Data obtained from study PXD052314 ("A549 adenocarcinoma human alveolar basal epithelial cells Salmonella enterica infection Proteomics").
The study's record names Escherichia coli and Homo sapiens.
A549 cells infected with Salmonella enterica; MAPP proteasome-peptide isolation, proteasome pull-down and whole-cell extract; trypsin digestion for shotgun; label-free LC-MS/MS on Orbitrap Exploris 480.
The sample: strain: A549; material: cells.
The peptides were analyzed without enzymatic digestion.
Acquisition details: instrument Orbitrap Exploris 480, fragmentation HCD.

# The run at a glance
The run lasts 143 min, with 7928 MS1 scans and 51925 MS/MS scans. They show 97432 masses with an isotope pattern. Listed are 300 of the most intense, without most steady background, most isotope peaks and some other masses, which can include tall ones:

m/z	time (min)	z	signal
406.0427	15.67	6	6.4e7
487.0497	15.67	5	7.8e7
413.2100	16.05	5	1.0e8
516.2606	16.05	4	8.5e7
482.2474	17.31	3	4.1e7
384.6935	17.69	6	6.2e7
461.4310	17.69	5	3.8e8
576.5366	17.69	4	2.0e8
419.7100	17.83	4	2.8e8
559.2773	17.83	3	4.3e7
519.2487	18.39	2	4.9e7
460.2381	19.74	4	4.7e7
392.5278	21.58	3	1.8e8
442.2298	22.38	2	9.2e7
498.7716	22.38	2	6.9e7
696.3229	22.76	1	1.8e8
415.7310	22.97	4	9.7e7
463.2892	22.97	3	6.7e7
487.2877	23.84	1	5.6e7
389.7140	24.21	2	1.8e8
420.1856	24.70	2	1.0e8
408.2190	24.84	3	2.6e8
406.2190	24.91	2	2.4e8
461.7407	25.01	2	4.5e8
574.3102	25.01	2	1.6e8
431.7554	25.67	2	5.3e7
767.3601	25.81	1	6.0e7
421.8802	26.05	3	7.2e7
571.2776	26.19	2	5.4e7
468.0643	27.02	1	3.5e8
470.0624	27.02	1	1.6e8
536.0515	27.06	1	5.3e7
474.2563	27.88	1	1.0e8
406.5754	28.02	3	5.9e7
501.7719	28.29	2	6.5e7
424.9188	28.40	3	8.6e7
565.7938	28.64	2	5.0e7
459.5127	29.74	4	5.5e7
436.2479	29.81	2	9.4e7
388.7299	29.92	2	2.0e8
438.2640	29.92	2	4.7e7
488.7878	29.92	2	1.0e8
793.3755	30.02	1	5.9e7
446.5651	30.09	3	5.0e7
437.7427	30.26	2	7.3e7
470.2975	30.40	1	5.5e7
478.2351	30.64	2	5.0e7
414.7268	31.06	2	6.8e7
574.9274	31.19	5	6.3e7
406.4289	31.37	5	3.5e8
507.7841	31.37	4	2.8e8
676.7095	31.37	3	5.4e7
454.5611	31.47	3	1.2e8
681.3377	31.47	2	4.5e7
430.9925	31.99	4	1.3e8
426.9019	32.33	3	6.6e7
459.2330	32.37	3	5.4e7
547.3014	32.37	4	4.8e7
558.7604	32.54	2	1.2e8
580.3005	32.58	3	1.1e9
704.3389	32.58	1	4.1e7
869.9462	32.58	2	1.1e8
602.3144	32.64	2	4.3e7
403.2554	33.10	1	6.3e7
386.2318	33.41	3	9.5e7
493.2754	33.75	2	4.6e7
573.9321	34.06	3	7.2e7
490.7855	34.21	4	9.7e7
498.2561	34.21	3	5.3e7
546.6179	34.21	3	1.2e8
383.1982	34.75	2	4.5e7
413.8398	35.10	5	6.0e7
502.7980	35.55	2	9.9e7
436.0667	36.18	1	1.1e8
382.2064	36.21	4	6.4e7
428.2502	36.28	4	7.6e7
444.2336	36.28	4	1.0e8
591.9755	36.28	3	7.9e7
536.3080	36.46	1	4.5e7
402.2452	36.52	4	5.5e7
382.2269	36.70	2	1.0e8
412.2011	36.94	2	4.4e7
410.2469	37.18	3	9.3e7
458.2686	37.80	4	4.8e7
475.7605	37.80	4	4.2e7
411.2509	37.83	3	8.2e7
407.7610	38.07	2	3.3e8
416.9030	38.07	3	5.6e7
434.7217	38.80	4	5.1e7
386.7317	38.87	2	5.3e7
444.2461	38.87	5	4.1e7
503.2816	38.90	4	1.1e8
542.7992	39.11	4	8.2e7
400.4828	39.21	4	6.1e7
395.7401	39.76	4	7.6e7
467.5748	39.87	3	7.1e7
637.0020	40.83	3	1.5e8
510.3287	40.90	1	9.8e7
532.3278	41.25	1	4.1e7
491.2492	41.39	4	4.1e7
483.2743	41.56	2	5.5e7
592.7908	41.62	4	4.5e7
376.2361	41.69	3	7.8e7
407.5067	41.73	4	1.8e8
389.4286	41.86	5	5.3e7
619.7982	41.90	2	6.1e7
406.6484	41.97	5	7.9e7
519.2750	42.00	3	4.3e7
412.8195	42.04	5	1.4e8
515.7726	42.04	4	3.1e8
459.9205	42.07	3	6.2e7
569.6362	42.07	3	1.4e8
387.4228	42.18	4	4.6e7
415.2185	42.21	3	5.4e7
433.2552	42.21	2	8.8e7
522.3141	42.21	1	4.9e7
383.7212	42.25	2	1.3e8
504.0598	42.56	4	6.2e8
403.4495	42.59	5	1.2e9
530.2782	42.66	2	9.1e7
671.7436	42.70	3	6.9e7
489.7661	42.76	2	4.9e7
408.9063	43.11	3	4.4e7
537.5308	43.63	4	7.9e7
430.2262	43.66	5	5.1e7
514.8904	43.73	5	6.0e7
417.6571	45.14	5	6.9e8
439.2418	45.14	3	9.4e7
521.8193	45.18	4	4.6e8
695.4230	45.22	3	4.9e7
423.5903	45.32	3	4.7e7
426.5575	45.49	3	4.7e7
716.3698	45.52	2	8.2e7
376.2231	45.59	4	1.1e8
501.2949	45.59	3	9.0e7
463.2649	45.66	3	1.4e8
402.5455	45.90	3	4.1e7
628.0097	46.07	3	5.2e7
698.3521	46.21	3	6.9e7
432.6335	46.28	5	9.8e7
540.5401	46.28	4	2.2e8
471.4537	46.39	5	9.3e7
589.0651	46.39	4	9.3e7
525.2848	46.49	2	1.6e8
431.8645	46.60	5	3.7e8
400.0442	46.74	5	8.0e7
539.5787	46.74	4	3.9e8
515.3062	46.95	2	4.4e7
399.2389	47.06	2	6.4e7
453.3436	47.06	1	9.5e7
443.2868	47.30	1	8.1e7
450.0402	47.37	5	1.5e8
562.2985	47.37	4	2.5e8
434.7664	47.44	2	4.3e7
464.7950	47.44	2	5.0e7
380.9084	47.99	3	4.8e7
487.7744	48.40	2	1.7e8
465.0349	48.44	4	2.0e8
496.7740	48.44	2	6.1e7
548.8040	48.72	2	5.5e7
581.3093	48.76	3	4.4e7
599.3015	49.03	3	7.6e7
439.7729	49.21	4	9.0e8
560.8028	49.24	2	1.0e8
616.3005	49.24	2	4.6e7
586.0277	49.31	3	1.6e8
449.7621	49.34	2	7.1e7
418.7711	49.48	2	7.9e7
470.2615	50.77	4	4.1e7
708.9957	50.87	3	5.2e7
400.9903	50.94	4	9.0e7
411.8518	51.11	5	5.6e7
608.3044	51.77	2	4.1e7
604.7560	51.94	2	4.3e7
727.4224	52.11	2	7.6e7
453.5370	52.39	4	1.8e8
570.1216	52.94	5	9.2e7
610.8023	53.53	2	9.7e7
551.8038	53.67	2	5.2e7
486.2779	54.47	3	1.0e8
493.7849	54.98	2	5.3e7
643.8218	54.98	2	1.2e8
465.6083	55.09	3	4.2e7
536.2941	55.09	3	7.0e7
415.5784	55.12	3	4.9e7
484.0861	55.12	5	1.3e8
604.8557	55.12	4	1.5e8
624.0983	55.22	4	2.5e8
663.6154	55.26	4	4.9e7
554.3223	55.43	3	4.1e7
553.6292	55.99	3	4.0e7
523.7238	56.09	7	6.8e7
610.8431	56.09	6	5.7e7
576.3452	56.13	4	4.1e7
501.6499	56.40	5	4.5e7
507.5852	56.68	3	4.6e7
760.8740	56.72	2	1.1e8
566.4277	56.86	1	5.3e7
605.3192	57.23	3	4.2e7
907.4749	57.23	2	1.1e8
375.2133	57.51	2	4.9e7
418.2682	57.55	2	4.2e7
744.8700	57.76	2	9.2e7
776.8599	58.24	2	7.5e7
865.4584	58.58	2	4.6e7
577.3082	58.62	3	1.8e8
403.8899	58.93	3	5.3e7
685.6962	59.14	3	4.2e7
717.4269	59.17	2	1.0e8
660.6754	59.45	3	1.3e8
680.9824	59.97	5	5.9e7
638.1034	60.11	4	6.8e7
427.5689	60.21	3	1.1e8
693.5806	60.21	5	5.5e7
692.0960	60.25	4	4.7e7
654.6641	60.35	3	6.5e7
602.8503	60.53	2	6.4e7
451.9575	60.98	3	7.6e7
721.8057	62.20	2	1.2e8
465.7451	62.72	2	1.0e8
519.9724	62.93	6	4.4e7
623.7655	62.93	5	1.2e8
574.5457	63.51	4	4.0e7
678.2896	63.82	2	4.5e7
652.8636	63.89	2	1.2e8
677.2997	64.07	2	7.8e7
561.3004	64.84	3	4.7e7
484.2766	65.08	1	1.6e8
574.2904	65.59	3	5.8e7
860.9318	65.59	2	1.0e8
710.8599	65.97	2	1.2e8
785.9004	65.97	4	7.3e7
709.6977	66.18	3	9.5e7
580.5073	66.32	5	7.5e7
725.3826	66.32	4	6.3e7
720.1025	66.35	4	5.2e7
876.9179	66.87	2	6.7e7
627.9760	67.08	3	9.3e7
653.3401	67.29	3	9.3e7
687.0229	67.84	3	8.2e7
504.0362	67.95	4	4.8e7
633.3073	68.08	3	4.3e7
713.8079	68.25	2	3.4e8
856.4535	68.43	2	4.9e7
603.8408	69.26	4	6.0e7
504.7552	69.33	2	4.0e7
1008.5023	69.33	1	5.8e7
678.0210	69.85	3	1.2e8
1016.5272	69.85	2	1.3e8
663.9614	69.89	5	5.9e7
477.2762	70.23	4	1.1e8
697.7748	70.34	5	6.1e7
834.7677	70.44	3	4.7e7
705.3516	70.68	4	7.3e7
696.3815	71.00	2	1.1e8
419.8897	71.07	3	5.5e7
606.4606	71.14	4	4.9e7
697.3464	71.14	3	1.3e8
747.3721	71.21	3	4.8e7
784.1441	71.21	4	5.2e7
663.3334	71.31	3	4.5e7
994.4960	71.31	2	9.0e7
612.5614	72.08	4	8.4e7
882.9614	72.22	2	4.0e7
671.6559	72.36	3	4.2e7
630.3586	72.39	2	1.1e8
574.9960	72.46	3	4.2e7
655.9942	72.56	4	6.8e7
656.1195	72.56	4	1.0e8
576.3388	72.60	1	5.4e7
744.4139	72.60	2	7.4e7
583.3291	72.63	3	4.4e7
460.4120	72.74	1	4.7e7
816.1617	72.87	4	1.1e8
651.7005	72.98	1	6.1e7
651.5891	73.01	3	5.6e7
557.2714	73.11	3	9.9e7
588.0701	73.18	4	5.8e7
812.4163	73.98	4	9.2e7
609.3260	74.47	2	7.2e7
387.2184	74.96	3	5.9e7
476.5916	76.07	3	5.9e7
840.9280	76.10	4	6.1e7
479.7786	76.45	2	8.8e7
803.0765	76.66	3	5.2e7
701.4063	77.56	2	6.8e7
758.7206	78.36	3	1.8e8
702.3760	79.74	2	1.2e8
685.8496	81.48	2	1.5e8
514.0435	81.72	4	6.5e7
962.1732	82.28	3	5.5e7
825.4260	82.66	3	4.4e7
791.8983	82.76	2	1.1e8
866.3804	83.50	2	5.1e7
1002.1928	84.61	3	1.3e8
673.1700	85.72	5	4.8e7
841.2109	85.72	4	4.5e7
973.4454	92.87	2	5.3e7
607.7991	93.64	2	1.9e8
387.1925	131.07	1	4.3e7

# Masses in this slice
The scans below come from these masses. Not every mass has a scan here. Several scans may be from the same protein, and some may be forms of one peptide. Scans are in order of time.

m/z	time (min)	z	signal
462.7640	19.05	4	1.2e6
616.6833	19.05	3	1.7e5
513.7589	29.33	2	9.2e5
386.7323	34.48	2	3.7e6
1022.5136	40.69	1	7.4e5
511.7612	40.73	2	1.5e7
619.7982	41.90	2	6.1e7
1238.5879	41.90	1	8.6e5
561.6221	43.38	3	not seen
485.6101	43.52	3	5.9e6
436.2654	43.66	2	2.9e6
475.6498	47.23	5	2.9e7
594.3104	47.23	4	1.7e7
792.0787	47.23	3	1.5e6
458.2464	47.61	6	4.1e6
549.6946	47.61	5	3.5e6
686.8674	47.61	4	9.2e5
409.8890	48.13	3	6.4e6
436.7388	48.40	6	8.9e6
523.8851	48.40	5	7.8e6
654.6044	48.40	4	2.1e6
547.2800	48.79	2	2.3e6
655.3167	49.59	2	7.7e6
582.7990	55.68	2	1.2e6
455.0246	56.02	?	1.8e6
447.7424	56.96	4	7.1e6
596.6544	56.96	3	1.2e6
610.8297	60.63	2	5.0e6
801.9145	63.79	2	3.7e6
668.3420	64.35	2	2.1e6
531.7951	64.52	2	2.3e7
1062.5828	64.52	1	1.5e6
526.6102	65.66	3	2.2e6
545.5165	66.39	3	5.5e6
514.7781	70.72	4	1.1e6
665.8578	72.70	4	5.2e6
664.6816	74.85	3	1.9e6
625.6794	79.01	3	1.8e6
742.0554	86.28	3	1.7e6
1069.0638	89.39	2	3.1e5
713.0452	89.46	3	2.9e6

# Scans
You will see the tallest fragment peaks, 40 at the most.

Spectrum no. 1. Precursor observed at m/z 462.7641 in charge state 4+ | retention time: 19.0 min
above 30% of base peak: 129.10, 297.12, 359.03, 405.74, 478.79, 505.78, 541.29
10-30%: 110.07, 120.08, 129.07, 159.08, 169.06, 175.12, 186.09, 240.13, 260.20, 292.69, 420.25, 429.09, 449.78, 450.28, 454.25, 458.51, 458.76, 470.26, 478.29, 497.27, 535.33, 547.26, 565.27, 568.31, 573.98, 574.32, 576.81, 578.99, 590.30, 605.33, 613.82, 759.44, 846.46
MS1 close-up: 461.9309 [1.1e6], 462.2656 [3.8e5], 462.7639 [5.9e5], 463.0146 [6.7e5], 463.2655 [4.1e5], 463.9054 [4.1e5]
Assignment: KKGQKVGEFSGANKEKL, 90%
Peak annotations: b2++ (129.10), prec-NH3++++ isotope (458.76), y16+++ isotope (574.32), F immonium (120.08), prec-NH3++++ (458.51), y11++ (590.30), y9++ (497.27), y7 (759.44), y16+++ (573.98), y8 (846.46), y2 (260.20)

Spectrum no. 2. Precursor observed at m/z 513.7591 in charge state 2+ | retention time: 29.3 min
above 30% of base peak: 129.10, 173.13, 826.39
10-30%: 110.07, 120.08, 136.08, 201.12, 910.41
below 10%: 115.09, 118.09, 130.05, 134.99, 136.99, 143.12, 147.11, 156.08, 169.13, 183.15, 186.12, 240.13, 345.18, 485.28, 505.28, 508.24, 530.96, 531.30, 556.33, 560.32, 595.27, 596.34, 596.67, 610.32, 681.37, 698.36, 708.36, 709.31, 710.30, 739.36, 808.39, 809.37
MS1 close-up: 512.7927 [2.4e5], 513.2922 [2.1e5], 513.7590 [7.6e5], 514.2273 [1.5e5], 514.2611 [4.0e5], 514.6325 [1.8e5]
Assignment: SLSEKYSNV, 99%
Peak annotations: a2 (173.13), y7 (826.39), b2 (201.12), Y immonium (136.08), SEKY internal (508.24), y5 (610.32), y7-NH3 (809.37), y1 (118.09), y6 (739.36), y7-H2O (808.39), SEK internal (345.18), b6 (708.36)

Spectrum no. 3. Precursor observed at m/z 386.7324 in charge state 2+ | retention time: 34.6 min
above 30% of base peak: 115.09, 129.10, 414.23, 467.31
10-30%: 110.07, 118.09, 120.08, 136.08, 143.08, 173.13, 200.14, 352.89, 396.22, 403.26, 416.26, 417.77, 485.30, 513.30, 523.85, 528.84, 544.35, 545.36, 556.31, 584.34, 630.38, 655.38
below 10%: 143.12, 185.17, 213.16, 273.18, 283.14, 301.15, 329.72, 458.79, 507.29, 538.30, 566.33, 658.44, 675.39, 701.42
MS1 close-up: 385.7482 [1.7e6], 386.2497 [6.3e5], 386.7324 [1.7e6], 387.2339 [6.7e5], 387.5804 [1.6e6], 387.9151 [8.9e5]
Assignment: AAGDKLVV, 85% / AAGLTAAVV, 15%
The evidence is split between these peptides.
Peak annotations (top candidate): a2 (115.09), GDKL internal (414.23), b2 (143.08), b6 (556.31), y1 (118.09), y6 (630.38), b7 (655.38), GDK internal (301.15), y7 (701.42), b6-H2O (538.30)

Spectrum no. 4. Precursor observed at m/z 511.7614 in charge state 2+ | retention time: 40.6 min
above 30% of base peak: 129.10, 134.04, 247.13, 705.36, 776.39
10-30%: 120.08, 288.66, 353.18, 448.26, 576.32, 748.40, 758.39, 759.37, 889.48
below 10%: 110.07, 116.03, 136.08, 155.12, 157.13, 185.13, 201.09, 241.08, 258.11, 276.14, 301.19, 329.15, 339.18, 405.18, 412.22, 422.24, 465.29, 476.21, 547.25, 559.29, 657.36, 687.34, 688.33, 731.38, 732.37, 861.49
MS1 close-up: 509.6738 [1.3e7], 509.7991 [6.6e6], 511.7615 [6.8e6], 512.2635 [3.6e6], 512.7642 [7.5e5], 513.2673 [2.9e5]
Assignment: KTAFQEALD, 99%
Peak annotations: b7 (776.39), b6 (705.36), y1 (134.04), y2 (247.13), b5 (576.32), F immonium (120.08), b7-H2O (758.39), b7-NH3 (759.37), b6++ (353.18), a7 (748.40), b4 (448.26), b8 (889.48), b5++ (288.66), AL internal (185.13), AL-CO internal (157.13), b6-H2O (687.34), AFQE internal (476.21), QE internal (258.11), b6-NH3 (688.33), y1-H2O (116.03), QEA internal (329.15), EA internal (201.09), FQE internal (405.18), b5-NH3 (559.29), b3 (301.19), FQ internal (276.14)

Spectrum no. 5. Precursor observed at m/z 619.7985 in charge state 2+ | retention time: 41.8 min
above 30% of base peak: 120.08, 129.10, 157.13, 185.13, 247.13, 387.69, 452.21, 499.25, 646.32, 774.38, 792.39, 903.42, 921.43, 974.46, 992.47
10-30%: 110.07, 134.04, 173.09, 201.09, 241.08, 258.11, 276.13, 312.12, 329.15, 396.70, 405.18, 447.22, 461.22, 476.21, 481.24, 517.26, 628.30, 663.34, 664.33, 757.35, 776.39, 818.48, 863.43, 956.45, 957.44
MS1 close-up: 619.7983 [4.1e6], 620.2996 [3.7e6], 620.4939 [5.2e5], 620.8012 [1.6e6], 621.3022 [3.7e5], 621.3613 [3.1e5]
Compared with scan 4, the neutral mass is about 216.07 Da heavier. Recurring here: that scan's y1 and y2. Shifted by that mass, divided by the ion's charge: scan 4's b3 to 517.26 (b5 here), b4 to 664.33 (b6 here), b5 to 792.39 (b7 here), b5++ to 396.70 (b7++ here), b6 to 921.43 (b8 here).
Assignment: ESKTAFQEALD, 99%
Peak annotations: y2 (247.13), b9 (992.47), b6-H2O (646.32), F immonium (120.08), b7-H2O (774.38), b9-H2O (974.46), b8-H2O++ (452.21), b5-H2O (499.25), b8 (921.43), AL-CO internal (157.13), b8-H2O (903.42), AL internal (185.13), b7-H2O++ (387.69), b7 (792.39), b8++ (461.22), QE internal (258.11), b6 (664.33), EA internal (201.09), FQ internal (276.13), y1 (134.04), QEA internal (329.15), b5 (517.26), FQE internal (405.18), b7++ (396.70), TA internal (173.09), AFQE internal (476.21)

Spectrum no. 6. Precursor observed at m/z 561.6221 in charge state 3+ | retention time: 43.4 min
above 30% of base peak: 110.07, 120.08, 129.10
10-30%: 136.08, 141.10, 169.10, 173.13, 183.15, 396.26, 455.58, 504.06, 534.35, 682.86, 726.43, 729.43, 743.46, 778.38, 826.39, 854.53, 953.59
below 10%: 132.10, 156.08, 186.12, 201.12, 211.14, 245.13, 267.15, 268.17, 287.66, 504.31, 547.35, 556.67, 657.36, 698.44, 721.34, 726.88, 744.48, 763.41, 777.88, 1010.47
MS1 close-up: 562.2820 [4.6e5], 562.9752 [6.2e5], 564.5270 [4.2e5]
Assignment: KPFFHSLSEKYSNV, 90%
Peak annotations: H immonium (110.07), F immonium (120.08), Y immonium (136.08), y13++ isotope (778.38), b11++ (682.86), y7 (826.39), y13++ (777.88), y6-H2O (721.34), b5 (657.36)

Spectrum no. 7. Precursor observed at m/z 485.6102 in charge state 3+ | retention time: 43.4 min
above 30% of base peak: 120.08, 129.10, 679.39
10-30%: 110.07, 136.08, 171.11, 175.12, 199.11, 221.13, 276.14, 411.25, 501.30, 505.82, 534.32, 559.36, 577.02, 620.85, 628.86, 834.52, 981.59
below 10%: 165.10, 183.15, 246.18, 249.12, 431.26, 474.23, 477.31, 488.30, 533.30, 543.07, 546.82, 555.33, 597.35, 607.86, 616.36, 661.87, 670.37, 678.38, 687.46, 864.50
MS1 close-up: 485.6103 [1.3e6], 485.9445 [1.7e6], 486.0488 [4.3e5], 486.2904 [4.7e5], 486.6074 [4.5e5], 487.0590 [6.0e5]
Assignment: PTFQFFKKGQKV, 99%
Peak annotations: F immonium (120.08), y11++ (679.39), a2 (171.11), y10++ (628.86), y8 (981.59), b2 (199.11), y7 (834.52), y5 (559.36), y11-H2O++ (670.37), y6 (687.46), y9-NH3++ (546.82), y2 (246.18), y4 (431.26), y9++ (555.33), b4 (474.23)

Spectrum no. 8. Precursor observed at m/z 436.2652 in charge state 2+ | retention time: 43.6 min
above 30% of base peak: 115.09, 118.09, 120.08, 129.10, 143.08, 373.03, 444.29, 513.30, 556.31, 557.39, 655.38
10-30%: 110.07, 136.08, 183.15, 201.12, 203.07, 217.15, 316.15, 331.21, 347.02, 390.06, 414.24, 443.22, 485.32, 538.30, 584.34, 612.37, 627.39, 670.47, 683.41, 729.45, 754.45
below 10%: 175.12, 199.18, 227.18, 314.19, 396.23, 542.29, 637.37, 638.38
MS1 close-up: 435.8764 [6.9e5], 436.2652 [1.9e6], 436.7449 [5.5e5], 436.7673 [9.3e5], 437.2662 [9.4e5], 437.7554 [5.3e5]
Relative to scan 3, this peptide measures about 99.07 Da heavier. The peaks in common include scan 3's b2, b6, b7 and y1. Shifted by that mass: scan 3's y6 to 729.45 (y7 here).
Assignment: AAGDKLVVV, 90%
Peak annotations: b7 (655.38), y1 (118.09), b6 (556.31), a2 (115.09), b2 (143.08), y2 (217.15), b8 (754.45), b6-H2O (538.30), GDKL internal (414.24), a7 (627.39), b5 (443.22), y7 (729.45), b7-H2O (637.37)

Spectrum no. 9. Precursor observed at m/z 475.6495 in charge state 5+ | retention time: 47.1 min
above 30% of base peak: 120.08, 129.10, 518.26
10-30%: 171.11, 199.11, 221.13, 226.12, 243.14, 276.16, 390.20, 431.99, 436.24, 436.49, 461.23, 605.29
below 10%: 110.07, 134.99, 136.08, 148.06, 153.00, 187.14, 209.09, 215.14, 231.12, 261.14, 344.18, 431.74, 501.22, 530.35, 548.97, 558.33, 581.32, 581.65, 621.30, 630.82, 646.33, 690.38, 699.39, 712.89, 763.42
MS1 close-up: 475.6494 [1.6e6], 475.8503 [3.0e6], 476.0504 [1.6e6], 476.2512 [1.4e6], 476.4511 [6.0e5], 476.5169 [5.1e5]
Assignment: PTFQFFKKGQKVGEFSGANKE, 90%
Peak annotations: F immonium (120.08), y5 (518.26), a2 (171.11), y6 (605.29), y3 (390.20), y4 (461.23), b2 (199.11), y2 (276.16), y4++ (231.12), y5-NH3 (501.22), y1 (148.06), b5 (621.30)

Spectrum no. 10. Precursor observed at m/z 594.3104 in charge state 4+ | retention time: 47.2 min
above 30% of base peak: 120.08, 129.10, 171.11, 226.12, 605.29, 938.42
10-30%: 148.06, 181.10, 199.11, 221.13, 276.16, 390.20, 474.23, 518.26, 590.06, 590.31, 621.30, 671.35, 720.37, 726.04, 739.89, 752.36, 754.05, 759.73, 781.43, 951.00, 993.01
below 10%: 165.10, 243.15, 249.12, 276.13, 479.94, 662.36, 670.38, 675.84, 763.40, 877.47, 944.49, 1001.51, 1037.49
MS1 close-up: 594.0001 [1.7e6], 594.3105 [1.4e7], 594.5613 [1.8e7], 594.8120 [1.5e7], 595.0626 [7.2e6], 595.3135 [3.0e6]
Same neutral mass as scan 9, in a different charge state and at about the same time. Shared peaks include that scan's b2, b5, y1, y3, y5 and y6.
Assignment: PTFQFFKKGQKVGEFSGANKE, 99%
Peak annotations: F immonium (120.08), a2 (171.11), y9 (938.42), y6 (605.29), b2 (199.11), y20+++ (759.73), y19+++ (726.04), TF-CO internal (221.13), y17++ (951.00), y5 (518.26), y7 (752.36), y1 (148.06), y14++ (739.89), prec-NH3++++ isotope (590.31), b4 (474.23), prec-NH3++++ (590.06), y3 (390.20), b18++ (993.01), b2-H2O (181.10), b5 (621.30), y10 (1037.49), NK internal (243.15), y13++ (675.84), TF internal (249.12), y16++ (877.47)

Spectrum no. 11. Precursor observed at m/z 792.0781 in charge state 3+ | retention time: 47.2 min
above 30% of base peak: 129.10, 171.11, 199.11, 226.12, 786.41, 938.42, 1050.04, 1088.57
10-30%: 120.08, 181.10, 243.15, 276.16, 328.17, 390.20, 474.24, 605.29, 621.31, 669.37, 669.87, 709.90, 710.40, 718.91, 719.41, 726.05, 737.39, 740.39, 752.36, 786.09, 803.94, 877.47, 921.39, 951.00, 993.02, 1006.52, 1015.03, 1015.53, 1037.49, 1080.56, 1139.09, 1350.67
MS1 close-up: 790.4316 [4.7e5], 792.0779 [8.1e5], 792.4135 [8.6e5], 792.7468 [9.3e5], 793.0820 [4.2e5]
The same neutral mass as scan 10, at another charge and at about the same time. Recurring here: scan 10's y3, y6, y7, y9, y10, y16++, y17++ and y19+++.
Assignment: PTFQFFKKGQKVGEFSGANKE, 99%
Peak annotations: a2 (171.11), b2 (199.11), y9 (938.42), prec-NH3+++ (786.41), b19++ (1050.04), y19++ (1088.57), y17++ (951.00), y10 (1037.49), b2-H2O (181.10), y18++ isotope (1015.53), b18++ (993.02), F immonium (120.08), b4 (474.24), y18-NH3++ (1006.52), y20++ (1139.09), b3-H2O (328.17), y16++ (877.47), b11++ isotope (669.87), b11++ (669.37), y18++ (1015.03), b12++ isotope (719.41), b12++ (718.91), y6 (605.29), y7 (752.36), NK internal (243.15), y3 (390.20), y13 (1350.67), b12-NH3++ (710.40), b5 (621.31), y15++ (803.94), y19+++ (726.05), b12-H2O++ (709.90), prec-H2O+++ (786.09), y9-NH3 (921.39)

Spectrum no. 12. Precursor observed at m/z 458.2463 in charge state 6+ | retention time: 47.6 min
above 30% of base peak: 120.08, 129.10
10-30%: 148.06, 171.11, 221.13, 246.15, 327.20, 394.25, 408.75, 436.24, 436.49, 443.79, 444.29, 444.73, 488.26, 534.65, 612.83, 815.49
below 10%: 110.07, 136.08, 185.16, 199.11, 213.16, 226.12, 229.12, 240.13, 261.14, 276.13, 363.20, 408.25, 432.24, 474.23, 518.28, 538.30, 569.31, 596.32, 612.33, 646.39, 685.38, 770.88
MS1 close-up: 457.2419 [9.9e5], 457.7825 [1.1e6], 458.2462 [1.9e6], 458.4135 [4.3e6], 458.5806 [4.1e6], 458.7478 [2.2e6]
Compared with scan 10, the neutral mass is about 370.22 Da heavier. Shared peaks include scan 10's b2, b4 and y1.
Assignment: PTFQFFKKGQKVGEFSGANKEKLE, 90%
Peak annotations: F immonium (120.08), y9++ (488.26), y1 (148.06), a2 (171.11), y4 (518.28), b2 (199.11), y2 (261.14), b10-H2O++ (596.32), b4 (474.23)

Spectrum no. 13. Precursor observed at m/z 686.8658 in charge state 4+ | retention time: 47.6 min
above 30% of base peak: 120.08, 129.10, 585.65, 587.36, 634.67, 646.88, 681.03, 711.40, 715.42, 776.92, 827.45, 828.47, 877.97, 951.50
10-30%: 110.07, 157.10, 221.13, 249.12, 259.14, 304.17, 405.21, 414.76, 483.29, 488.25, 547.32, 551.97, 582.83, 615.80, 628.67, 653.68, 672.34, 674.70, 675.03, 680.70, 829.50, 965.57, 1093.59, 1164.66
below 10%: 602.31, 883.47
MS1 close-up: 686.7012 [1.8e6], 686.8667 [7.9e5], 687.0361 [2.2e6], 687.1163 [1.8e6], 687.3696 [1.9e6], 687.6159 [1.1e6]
Assignment: PTFQFFKKGQKVGEFSGANKEKLE, 60%
Peak annotations: F immonium (120.08)
Looks chimeric with: GVFTTMEKAGAHLQGGAKRV/3 at m/z 686.70, with b2 (157.10), b3 (304.17), b4 (405.21), y6 (587.36), y7 (715.42), y9 (965.57), y12 (1164.66)

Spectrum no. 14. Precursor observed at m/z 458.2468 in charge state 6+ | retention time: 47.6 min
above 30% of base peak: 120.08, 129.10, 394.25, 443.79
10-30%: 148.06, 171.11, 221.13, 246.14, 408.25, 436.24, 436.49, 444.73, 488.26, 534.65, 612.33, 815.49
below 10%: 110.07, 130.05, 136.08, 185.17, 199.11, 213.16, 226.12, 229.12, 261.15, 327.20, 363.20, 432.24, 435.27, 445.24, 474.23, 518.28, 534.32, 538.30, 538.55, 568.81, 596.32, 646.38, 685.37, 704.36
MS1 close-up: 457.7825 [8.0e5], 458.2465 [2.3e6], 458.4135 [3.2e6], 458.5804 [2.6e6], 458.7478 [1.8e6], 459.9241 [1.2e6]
The same precursor as scan 12 and at about the same time. Shared peaks include that scan's b2, b4, y1, y2, y4 and y9++.
Assignment: PTFQFFKKGQKVGEFSGANKEKLE, 90%
Peak annotations: F immonium (120.08), y9++ (488.26), y1 (148.06), a2 (171.11), y4 (518.28), b2 (199.11), b4 (474.23), y13++ (704.36), y2 (261.15), b10-H2O++ (596.32), y1-H2O (130.05), y5 (646.38)

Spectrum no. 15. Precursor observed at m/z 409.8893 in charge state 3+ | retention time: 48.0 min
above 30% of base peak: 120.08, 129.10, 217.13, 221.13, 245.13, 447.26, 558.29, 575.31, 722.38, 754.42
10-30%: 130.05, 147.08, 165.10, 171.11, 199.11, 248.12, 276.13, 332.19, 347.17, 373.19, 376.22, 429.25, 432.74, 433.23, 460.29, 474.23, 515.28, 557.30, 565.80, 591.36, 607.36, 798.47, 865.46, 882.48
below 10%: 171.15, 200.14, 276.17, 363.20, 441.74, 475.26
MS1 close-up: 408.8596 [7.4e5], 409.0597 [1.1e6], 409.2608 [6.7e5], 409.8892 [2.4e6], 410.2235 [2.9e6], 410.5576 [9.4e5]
Against scan 7, the neutral mass is about 227.16 Da lighter. Shared peaks include that scan's b2 and b4. Moved by the same mass, divided by the ion's charge: scan 7's y5 to 332.19 (y3 here), y6 to 460.29 (y4 here), y7 to 607.36 (y5 here), y8 to 754.42 (y6 here), y9++ to 441.74 (y7++ here).
Assignment: PTFQFFKKGQ, 99%
Peak annotations: F immonium (120.08), y6 (754.42), y3 (332.19), y5 (607.36), a2 (171.11), y9++ (565.80), y4 (460.29), y1 (147.08), y7-NH3++ (433.23), y7-NH3 (865.46), y8++ (515.28), b2 (199.11), y1-NH3 (130.05), b4 (474.23), y7 (882.48), y7++ (441.74)

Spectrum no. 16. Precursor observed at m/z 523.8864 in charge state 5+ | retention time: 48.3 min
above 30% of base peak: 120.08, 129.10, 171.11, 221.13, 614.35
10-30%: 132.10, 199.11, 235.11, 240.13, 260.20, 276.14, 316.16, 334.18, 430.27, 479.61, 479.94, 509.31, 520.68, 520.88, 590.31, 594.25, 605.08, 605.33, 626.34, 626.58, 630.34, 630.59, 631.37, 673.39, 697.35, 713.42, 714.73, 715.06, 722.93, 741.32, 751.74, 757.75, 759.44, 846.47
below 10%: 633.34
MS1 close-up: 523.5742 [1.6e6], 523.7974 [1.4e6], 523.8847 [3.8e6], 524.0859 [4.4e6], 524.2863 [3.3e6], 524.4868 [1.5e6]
Relative to scan 10, the neutral mass is about 241.18 Da heavier. Recurring here: scan 10's b2. Shifted by that mass: that scan's y3 to 631.37 (y5 here), y5 to 759.44 (y7 here), y6 to 846.47 (y8 here).
Assignment: PTFQFFKKGQKVGEFSGANKEKL, 90%
Peak annotations: F immonium (120.08), y5-NH3 (614.35), a2 (171.11), y11++ (590.31), b2 (199.11), y19+++ isotope (715.06), y7 (759.44), y1 (132.10), y8 (846.47), y5 (631.37), FS internal (235.11), FQ internal (276.14), b12+++ isotope (479.94), b12+++ (479.61), y19+++ (714.73), y2 (260.20)

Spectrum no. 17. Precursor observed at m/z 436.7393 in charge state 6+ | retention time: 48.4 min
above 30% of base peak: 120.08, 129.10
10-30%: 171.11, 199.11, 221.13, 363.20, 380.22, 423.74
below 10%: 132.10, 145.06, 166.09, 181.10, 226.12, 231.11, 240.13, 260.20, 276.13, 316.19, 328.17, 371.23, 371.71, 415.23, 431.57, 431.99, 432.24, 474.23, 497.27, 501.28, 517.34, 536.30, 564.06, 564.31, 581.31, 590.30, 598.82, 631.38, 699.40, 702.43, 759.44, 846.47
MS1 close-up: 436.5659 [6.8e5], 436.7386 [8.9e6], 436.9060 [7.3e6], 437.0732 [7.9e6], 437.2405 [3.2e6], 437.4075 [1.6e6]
Same neutral mass as scan 16, at another charge and at about the same time. Recurring here: scan 16's b2, y1, y2, y5, y7, y8 and y11++.
Assignment: PTFQFFKKGQKVGEFSGANKEKL, 99%
Peak annotations: F immonium (120.08), y8++ (423.74), y7++ (380.22), a2 (171.11), b2 (199.11), y5 (631.38), b4 (474.23), y1 (132.10), y8-NH3++ (415.23), y2 (260.20), y8 (846.47), y7 (759.44), SG internal (145.06), FQ internal (276.13), y4 (517.34), b3-H2O (328.17), y11++ (590.30), b2-H2O (181.10), y11-H2O++ (581.31), y3-H2O (371.23), y5++ (316.19), y7-NH3++ (371.71), y9++ (497.27)

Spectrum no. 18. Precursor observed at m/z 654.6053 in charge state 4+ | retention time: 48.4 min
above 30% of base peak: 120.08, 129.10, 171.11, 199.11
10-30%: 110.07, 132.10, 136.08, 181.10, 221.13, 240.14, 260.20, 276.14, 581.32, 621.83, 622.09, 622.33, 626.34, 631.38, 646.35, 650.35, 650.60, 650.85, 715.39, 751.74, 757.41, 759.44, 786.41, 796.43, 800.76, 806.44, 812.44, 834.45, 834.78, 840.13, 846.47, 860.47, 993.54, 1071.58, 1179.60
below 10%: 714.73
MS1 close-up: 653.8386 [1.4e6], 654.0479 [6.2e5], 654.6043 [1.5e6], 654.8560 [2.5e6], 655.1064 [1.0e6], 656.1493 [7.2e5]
The same neutral mass as scan 17, at another charge and at about the same time. Shared peaks include that scan's b2, y1, y2, y5, y7 and y8.
Assignment: PTFQFFKKGQKVGEFSGANKEKL, 99%
Peak annotations: F immonium (120.08), a2 (171.11), b2 (199.11), y22+++ (840.13), y21+++ (806.44), y8 (846.47), y7 (759.44), y2 (260.20), y15++ (796.43), prec-NH3++++ (650.35), prec-NH3++++ isotope (650.60), y9 (993.54), y11 (1179.60), b2-H2O (181.10), y16++ (860.47), y19++ (1071.58), FQ internal (276.14), y20+++ (757.41), prec-NH3++++ 2nd isotope (650.85), y1 (132.10), y5 (631.38), y19+++ (714.73)

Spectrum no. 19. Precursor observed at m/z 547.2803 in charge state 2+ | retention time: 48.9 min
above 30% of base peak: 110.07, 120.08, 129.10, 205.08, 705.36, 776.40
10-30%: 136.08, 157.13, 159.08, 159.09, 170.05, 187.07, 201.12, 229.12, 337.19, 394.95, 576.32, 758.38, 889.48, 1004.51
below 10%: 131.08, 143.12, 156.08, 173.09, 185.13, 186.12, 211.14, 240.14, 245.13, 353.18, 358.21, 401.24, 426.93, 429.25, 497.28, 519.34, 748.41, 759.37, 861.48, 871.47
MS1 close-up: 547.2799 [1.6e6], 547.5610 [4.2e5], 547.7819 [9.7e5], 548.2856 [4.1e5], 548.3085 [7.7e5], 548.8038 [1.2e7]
Relative to scan 4, the neutral mass is about 71.04 Da heavier. Recurring here: scan 4's b5, b6, b6++, b7 and b8. Shifted by that mass: scan 4's y1 to 205.08 (y2 here).
Assignment: KTAFQEALDA, 99%
Peak annotations: y2 (205.08), b7 (776.40), F immonium (120.08), b6 (705.36), b8 (889.48), y2-H2O (187.07), b5 (576.32), b9 (1004.51), b7-H2O (758.38), b7-NH3 (759.37), a8 (861.48), b8-H2O (871.47), b6++ (353.18), a7 (748.41)

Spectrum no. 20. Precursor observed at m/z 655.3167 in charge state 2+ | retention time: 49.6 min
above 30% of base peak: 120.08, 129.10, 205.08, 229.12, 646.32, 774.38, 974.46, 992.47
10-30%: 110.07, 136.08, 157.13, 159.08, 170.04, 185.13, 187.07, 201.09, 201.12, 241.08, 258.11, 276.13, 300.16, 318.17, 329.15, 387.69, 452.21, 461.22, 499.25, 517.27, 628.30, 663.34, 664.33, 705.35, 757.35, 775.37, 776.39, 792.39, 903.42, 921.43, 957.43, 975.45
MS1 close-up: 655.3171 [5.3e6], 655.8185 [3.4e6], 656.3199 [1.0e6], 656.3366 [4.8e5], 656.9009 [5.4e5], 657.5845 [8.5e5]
Compared with scan 5, this peptide measures about 71.04 Da heavier. Shared peaks include scan 5's b5, b6, b7, b8, b8++ and b9. Shifted by that mass: that scan's y1 to 205.08 (y2 here), y2 to 318.17 (y3 here).
Assignment: ESKTAFQEALDA, 99%
Peak annotations: y2 (205.08), b9 (992.47), LD internal (229.12), F immonium (120.08), prec-H2O++ (646.32), b9-H2O (974.46), b7-H2O (774.38), b8-H2O (903.42), b8 (921.43), b5-H2O (499.25), b8-H2O++ (452.21), b7 (792.39), y2-H2O (187.07), b8++ (461.22), y3-H2O (300.16), b9-NH3 (975.45), b6 (664.33), EA internal (201.09), QE internal (258.11), AL internal (185.13), AL-CO internal (157.13), b7-H2O++ (387.69), LD-CO internal (201.12), y3 (318.17), FQ internal (276.13), b5 (517.27), QEA internal (329.15)

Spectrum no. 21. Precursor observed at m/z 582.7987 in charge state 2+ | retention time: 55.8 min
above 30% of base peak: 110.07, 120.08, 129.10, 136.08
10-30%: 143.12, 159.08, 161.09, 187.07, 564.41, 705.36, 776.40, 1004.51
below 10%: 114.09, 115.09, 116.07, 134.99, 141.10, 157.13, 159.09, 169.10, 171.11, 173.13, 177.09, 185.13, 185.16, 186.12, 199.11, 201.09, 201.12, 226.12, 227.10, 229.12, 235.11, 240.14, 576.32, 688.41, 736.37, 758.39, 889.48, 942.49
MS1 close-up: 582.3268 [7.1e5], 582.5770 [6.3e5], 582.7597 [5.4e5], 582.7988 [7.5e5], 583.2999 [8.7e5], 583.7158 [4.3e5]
Relative to scan 19, the neutral mass is about 71.04 Da heavier. Recurring here: that scan's b5, b6, b7, b8 and b9.
Assignment: KTAFQEALDAA, 99%
Peak annotations: F immonium (120.08), b9 (1004.51), b7 (776.40), y2 (161.09), b6 (705.36), b8 (889.48), b5 (576.32)

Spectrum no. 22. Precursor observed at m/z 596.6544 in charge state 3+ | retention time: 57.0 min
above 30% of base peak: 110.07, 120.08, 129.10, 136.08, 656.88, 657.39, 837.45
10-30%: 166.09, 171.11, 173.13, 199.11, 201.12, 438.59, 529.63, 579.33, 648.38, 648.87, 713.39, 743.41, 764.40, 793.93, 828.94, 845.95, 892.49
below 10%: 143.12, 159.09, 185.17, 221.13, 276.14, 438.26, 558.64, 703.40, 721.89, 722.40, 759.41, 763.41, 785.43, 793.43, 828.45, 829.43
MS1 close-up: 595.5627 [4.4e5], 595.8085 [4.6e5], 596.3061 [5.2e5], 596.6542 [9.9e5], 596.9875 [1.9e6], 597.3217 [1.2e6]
Against scan 7, the neutral mass is about 333.13 Da heavier. The peaks in common include that scan's b2. Moved by the same mass, divided by the ion's charge: scan 7's y4 to 764.40 (y7 here), y5 to 892.49 (y8 here), y9++ to 721.89 (y12++ here), y11++ to 845.95 (y14++ here).
Assignment: PTFQFFKKGQKVGEF, 90%
Peak annotations: F immonium (120.08), a2 (171.11), y14++ (845.95), y7 (764.40), b2 (199.11), y8 (892.49), y1 (166.09), y12++ isotope (722.40), y12++ (721.89)

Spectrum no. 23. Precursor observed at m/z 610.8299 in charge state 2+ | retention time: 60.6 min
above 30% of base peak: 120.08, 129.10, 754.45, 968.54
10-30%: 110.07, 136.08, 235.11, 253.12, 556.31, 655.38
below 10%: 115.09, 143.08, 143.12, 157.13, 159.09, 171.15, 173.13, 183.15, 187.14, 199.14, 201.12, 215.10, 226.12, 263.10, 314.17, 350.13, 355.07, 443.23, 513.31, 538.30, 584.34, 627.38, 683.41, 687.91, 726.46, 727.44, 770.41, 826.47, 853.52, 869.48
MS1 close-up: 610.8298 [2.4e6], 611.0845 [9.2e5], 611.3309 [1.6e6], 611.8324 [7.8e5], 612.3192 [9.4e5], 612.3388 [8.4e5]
Compared with scan 8, the neutral mass is about 349.13 Da heavier. Shared peaks include that scan's b2, b5, b6, b7 and b8.
Assignment: AAGDKLVVVDFS, 99%
Peak annotations: F immonium (120.08), b8 (754.45), b10 (968.54), b7 (655.38), y2-H2O (235.11), y2 (253.12), b6 (556.31), a2 (115.09), b9 (853.52), DF internal (263.10), b2 (143.08), VD internal (215.10), y3-H2O (350.13), b5 (443.23), b6-H2O (538.30), VVD internal (314.17), a7 (627.38), VV-CO internal (171.15), VV internal (199.14)

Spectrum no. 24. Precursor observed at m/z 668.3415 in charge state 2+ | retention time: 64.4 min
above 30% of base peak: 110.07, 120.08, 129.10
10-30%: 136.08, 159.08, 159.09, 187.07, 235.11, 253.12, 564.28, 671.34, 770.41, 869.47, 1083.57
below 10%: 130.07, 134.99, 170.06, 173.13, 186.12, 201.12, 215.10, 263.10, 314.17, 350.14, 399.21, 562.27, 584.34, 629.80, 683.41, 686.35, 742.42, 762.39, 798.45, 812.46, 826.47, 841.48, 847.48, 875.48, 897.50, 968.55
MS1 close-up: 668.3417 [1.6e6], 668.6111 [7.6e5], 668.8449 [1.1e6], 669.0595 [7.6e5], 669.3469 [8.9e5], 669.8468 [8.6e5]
Relative to scan 23, this peptide measures about 115.02 Da heavier. The peaks in common include scan 23's y2. Shifted by that mass: scan 23's b6 to 671.34 (b7 here), b7 to 770.41 (b8 here), b8 to 869.47 (b9 here), b9 to 968.55 (b10 here), b10 to 1083.57 (b11 here).
Assignment: DAAGDKLVVVDFS, 99%
Peak annotations: F immonium (120.08), b8 (770.41), y2-H2O (235.11), b9 (869.47), b11 (1083.57), y2 (253.12), b2 (187.07), a2 (159.08), b7 (671.34), DF internal (263.10), b10 (968.55), VD internal (215.10), VVD internal (314.17), y3-H2O (350.14), a9 (841.48)

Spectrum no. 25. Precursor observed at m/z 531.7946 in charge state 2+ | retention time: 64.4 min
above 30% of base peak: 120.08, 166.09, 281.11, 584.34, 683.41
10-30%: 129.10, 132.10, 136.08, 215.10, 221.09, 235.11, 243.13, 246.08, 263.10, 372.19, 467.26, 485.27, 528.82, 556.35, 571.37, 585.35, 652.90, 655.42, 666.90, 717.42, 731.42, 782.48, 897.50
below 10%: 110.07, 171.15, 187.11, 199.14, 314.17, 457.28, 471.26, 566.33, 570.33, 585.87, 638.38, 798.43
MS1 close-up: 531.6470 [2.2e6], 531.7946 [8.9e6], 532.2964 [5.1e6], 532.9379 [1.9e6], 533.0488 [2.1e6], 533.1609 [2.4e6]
Assignment: AGDKLVVVDF, 99%
Peak annotations: y1 (166.09), b7 (683.41), b6 (584.34), y2 (281.11), F immonium (120.08), b5 (485.27), b8 (782.48), VD internal (215.10), b5-H2O (467.26), y2-H2O (263.10), b4 (372.19), a6 (556.35), b9 (897.50), a7 (655.42), VV-CO internal (171.15), VV internal (199.14), a5 (457.28), VVD internal (314.17), b6-H2O (566.33), VD-CO internal (187.11)

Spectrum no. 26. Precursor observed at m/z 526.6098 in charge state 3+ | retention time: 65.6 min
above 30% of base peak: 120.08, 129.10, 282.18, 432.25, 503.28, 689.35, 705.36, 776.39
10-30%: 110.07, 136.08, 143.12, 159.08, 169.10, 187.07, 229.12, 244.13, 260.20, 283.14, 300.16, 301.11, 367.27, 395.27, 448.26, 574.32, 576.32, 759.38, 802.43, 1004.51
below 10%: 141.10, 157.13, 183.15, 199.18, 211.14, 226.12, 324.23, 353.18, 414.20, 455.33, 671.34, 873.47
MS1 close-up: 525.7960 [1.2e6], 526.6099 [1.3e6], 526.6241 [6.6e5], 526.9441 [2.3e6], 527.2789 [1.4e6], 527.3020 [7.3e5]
Relative to scan 21, this peptide measures about 413.22 Da heavier. Recurring here: that scan's b5, b6, b7 and b9. Shifted by that mass: that scan's y2 to 574.32 (y6 here).
Assignment: KTAFQEALDAAGDKL, 99%
Peak annotations: y7 (689.35), b7 (776.39), F immonium (120.08), b6 (705.36), y5 (503.28), y4 (432.25), y6 (574.32), y8 (802.43), y2 (260.20), b9 (1004.51), LD internal (229.12), b5 (576.32), b4 (448.26), ALD internal (300.16), DA internal (187.07), DA-CO internal (159.08), DK internal (244.13), b6++ (353.18), y9 (873.47), y7-H2O (671.34)

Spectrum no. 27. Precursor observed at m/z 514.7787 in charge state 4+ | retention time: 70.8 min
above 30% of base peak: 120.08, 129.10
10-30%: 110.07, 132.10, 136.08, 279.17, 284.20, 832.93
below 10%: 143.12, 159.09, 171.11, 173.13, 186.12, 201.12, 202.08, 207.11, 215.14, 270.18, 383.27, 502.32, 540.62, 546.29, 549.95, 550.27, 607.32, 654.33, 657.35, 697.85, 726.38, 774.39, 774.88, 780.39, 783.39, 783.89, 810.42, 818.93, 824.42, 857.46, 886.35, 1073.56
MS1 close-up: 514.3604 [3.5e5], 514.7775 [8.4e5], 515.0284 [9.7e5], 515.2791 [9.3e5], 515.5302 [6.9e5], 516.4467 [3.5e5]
Assignment: KPFFHSLSEKYSNVIFL, 99%
Peak annotations: F immonium (120.08), y1 (132.10), Y immonium (136.08), H immonium (110.07), y2 (279.17), b14++ (832.93), b13++ isotope (783.89), b13++ (783.39), b14-NH3++ (824.42), b13-NH3++ (774.88), b5 (657.35), SL internal (201.12), SL-CO internal (173.13), b7 (857.46), b13-H2O++ (774.39), b12++ (726.38), SN internal (202.08)

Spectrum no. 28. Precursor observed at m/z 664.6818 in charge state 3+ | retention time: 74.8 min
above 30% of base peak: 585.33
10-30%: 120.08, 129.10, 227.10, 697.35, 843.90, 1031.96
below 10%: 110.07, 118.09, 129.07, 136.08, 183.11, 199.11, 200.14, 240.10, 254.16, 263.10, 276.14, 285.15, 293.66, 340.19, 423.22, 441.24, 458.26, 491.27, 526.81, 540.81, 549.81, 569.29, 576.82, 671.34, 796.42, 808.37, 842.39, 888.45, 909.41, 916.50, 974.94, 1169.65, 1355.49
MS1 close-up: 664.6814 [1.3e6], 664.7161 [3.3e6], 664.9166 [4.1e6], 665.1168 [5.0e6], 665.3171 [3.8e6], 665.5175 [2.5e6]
Assignment: ESKTAFQEALDAAGDKLVV, 60%
Peak annotations: F immonium (120.08), b17++ (888.45), y1 (118.09)

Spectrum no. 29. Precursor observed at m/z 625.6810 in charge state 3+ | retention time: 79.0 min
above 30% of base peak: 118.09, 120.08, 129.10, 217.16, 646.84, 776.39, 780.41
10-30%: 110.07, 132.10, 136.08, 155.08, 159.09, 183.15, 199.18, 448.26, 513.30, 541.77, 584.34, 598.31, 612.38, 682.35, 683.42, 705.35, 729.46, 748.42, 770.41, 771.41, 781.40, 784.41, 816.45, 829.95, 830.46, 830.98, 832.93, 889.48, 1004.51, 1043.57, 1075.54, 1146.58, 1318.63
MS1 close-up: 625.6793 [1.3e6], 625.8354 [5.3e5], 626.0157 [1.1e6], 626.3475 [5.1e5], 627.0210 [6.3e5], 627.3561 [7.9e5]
Relative to scan 26, this peptide measures about 297.21 Da heavier. Recurring here: scan 26's b4, b6, b7 and b9. Shifted by that mass: that scan's y4 to 729.46 (y7 here).
Assignment: KTAFQEALDAAGDKLVVV, 99%
Peak annotations: F immonium (120.08), y1 (118.09), b15++ (780.41), y2 (217.16), b7 (776.39), b9 (1004.51), b6 (705.35), b16++ (829.95), b15-H2O++ (771.41), b8 (889.48), b13 (1318.63), b10 (1075.54), b11 (1146.58), y7 (729.46), b4 (448.26)

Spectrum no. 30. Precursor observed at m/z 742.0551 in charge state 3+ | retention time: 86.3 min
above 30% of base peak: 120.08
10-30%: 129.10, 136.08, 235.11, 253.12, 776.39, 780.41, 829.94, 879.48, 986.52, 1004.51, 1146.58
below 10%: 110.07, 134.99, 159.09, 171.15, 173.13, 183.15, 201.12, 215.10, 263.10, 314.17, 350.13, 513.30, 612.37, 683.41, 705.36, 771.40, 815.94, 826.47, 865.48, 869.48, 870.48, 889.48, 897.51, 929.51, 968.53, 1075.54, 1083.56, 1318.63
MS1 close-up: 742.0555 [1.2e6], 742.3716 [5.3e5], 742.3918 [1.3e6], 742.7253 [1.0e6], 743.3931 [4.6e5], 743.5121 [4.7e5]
Against scan 29, the neutral mass is about 349.12 Da heavier. The peaks in common include scan 29's b7, b8, b9, b10, b11, b13, b15++ and b16++.
Assignment: KTAFQEALDAAGDKLVVVDFS, 99%
Peak annotations: F immonium (120.08), y2-H2O (235.11), b16++ (829.94), b19++ (986.52), y2 (253.12), b15++ (780.41), b9 (1004.51), b17++ (879.48), b7 (776.39), b11 (1146.58), DF internal (263.10), b10 (1075.54), b13 (1318.63), b8 (889.48), b6 (705.36), b15-H2O++ (771.40), y3-H2O (350.13), EAL internal (314.17), VD internal (215.10)

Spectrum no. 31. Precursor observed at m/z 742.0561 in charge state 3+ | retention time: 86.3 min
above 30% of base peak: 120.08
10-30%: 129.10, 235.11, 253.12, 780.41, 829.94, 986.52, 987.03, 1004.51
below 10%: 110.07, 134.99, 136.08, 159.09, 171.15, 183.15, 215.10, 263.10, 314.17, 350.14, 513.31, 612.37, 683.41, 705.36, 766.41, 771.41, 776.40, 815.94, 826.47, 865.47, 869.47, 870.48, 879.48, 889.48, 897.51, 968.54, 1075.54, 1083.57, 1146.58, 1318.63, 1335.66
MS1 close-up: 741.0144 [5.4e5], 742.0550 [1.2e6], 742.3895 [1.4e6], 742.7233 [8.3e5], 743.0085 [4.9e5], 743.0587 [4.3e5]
Same precursor as scan 30 and at about the same time. The peaks in common include that scan's b10, b11, b13, b15++, b16++, b17++, b19++ and y2.
Assignment: KTAFQEALDAAGDKLVVVDFS, 99%
Peak annotations: F immonium (120.08), y2-H2O (235.11), b19++ isotope (987.03), b16++ (829.94), y2 (253.12), b19++ (986.52), b15++ (780.41), b9 (1004.51), b7 (776.40), b11 (1146.58), DF internal (263.10), b17++ (879.48), b8 (889.48), b10 (1075.54), b13 (1318.63), b15-H2O++ (771.41), b6 (705.36), y3-H2O (350.14), VD internal (215.10), EAL internal (314.17)

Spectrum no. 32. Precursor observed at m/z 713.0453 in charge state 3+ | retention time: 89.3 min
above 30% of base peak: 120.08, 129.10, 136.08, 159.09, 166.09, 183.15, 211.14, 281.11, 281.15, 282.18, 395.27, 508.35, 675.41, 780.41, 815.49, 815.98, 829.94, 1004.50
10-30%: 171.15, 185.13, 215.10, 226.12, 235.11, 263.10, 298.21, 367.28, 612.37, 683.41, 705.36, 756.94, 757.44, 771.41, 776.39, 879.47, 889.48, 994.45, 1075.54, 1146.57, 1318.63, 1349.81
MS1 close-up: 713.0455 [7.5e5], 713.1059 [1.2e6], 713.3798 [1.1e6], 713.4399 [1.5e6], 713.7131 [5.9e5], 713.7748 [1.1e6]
Against scan 30, this peptide measures about 87.03 Da lighter. Recurring here: that scan's b8, b9, b10, b11, b13, b15++, b16++ and b17++. Moved by the same mass: that scan's y2 to 166.09 (y1 here).
Assignment: KTAFQEALDAAGDKLVVVDF, 99%
Peak annotations: y1 (166.09), F immonium (120.08), y2 (281.11), b16++ (829.94), b15++ (780.41), b9 (1004.50), b7 (776.39), b11 (1146.57), b10 (1075.54), b8 (889.48), b13 (1318.63), b15-H2O++ (771.41), b6 (705.36), b17++ (879.47), y2-H2O (263.10), VVV internal (298.21)

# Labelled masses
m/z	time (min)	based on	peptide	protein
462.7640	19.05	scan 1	KKGQKVGEFSGANKEKL	TXN
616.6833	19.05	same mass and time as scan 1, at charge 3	KKGQKVGEFSGANKEKL	TXN
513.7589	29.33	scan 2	SLSEKYSNV	TXN
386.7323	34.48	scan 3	AAGDKLVV	TXN
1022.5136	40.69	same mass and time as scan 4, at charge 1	KTAFQEALD	TXN
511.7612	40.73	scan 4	KTAFQEALD	TXN
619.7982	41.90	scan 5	ESKTAFQEALD	TXN
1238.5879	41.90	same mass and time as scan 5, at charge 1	ESKTAFQEALD	TXN
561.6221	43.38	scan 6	KPFFHSLSEKYSNV	TXN
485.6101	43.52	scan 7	PTFQFFKKGQKV	TXN
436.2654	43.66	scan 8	AAGDKLVVV	TXN
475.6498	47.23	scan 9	PTFQFFKKGQKVGEFSGANKE	TXN
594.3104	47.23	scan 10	PTFQFFKKGQKVGEFSGANKE	TXN
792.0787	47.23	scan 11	PTFQFFKKGQKVGEFSGANKE	TXN
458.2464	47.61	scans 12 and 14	PTFQFFKKGQKVGEFSGANKEKLE	TXN
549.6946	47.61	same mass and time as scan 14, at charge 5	PTFQFFKKGQKVGEFSGANKEKLE	TXN
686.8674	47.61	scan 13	PTFQFFKKGQKVGEFSGANKEKLE (uncertain)	TXN, if the peptide is right
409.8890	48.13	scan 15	PTFQFFKKGQ	TXN
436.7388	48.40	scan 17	PTFQFFKKGQKVGEFSGANKEKL	TXN
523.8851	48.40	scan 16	PTFQFFKKGQKVGEFSGANKEKL	TXN
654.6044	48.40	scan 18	PTFQFFKKGQKVGEFSGANKEKL	TXN
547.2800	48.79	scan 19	KTAFQEALDA	TXN
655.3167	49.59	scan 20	ESKTAFQEALDA	TXN
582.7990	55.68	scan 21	KTAFQEALDAA	TXN
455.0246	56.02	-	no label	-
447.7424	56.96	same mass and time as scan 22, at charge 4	PTFQFFKKGQKVGEF	TXN
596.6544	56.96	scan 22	PTFQFFKKGQKVGEF	TXN
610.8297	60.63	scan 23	AAGDKLVVVDFS	TXN
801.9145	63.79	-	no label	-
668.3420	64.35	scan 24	DAAGDKLVVVDFS	TXN
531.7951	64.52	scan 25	AGDKLVVVDF	TXN
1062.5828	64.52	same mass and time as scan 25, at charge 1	AGDKLVVVDF	TXN
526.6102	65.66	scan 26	KTAFQEALDAAGDKL	TXN
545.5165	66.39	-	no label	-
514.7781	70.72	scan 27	KPFFHSLSEKYSNVIFL	TXN
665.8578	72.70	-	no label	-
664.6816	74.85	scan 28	ESKTAFQEALDAAGDKLVV (uncertain)	TXN, if the peptide is right
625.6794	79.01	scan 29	KTAFQEALDAAGDKLVVV	TXN
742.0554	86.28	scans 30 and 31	KTAFQEALDAAGDKLVVVDFS	TXN
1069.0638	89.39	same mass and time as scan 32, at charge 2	KTAFQEALDAAGDKLVVVDF	TXN
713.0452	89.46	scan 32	KTAFQEALDAAGDKLVVVDF	TXN

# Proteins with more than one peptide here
- Scans 1, 2, 3, 4, 5, 6, 7, 8, 9, 10, 11, 12, 14, 15, 16, 17, 18, 19, 20, 21, 22, 23, 24, 25, 26, 27, 29, 30, 31 and 32: 24 peptides of Thioredoxin (TXN, P10599). These scans cover residues 6-28, 39-55 and 75-98 of its 105 residues. Scans 13 and 28 may belong here too.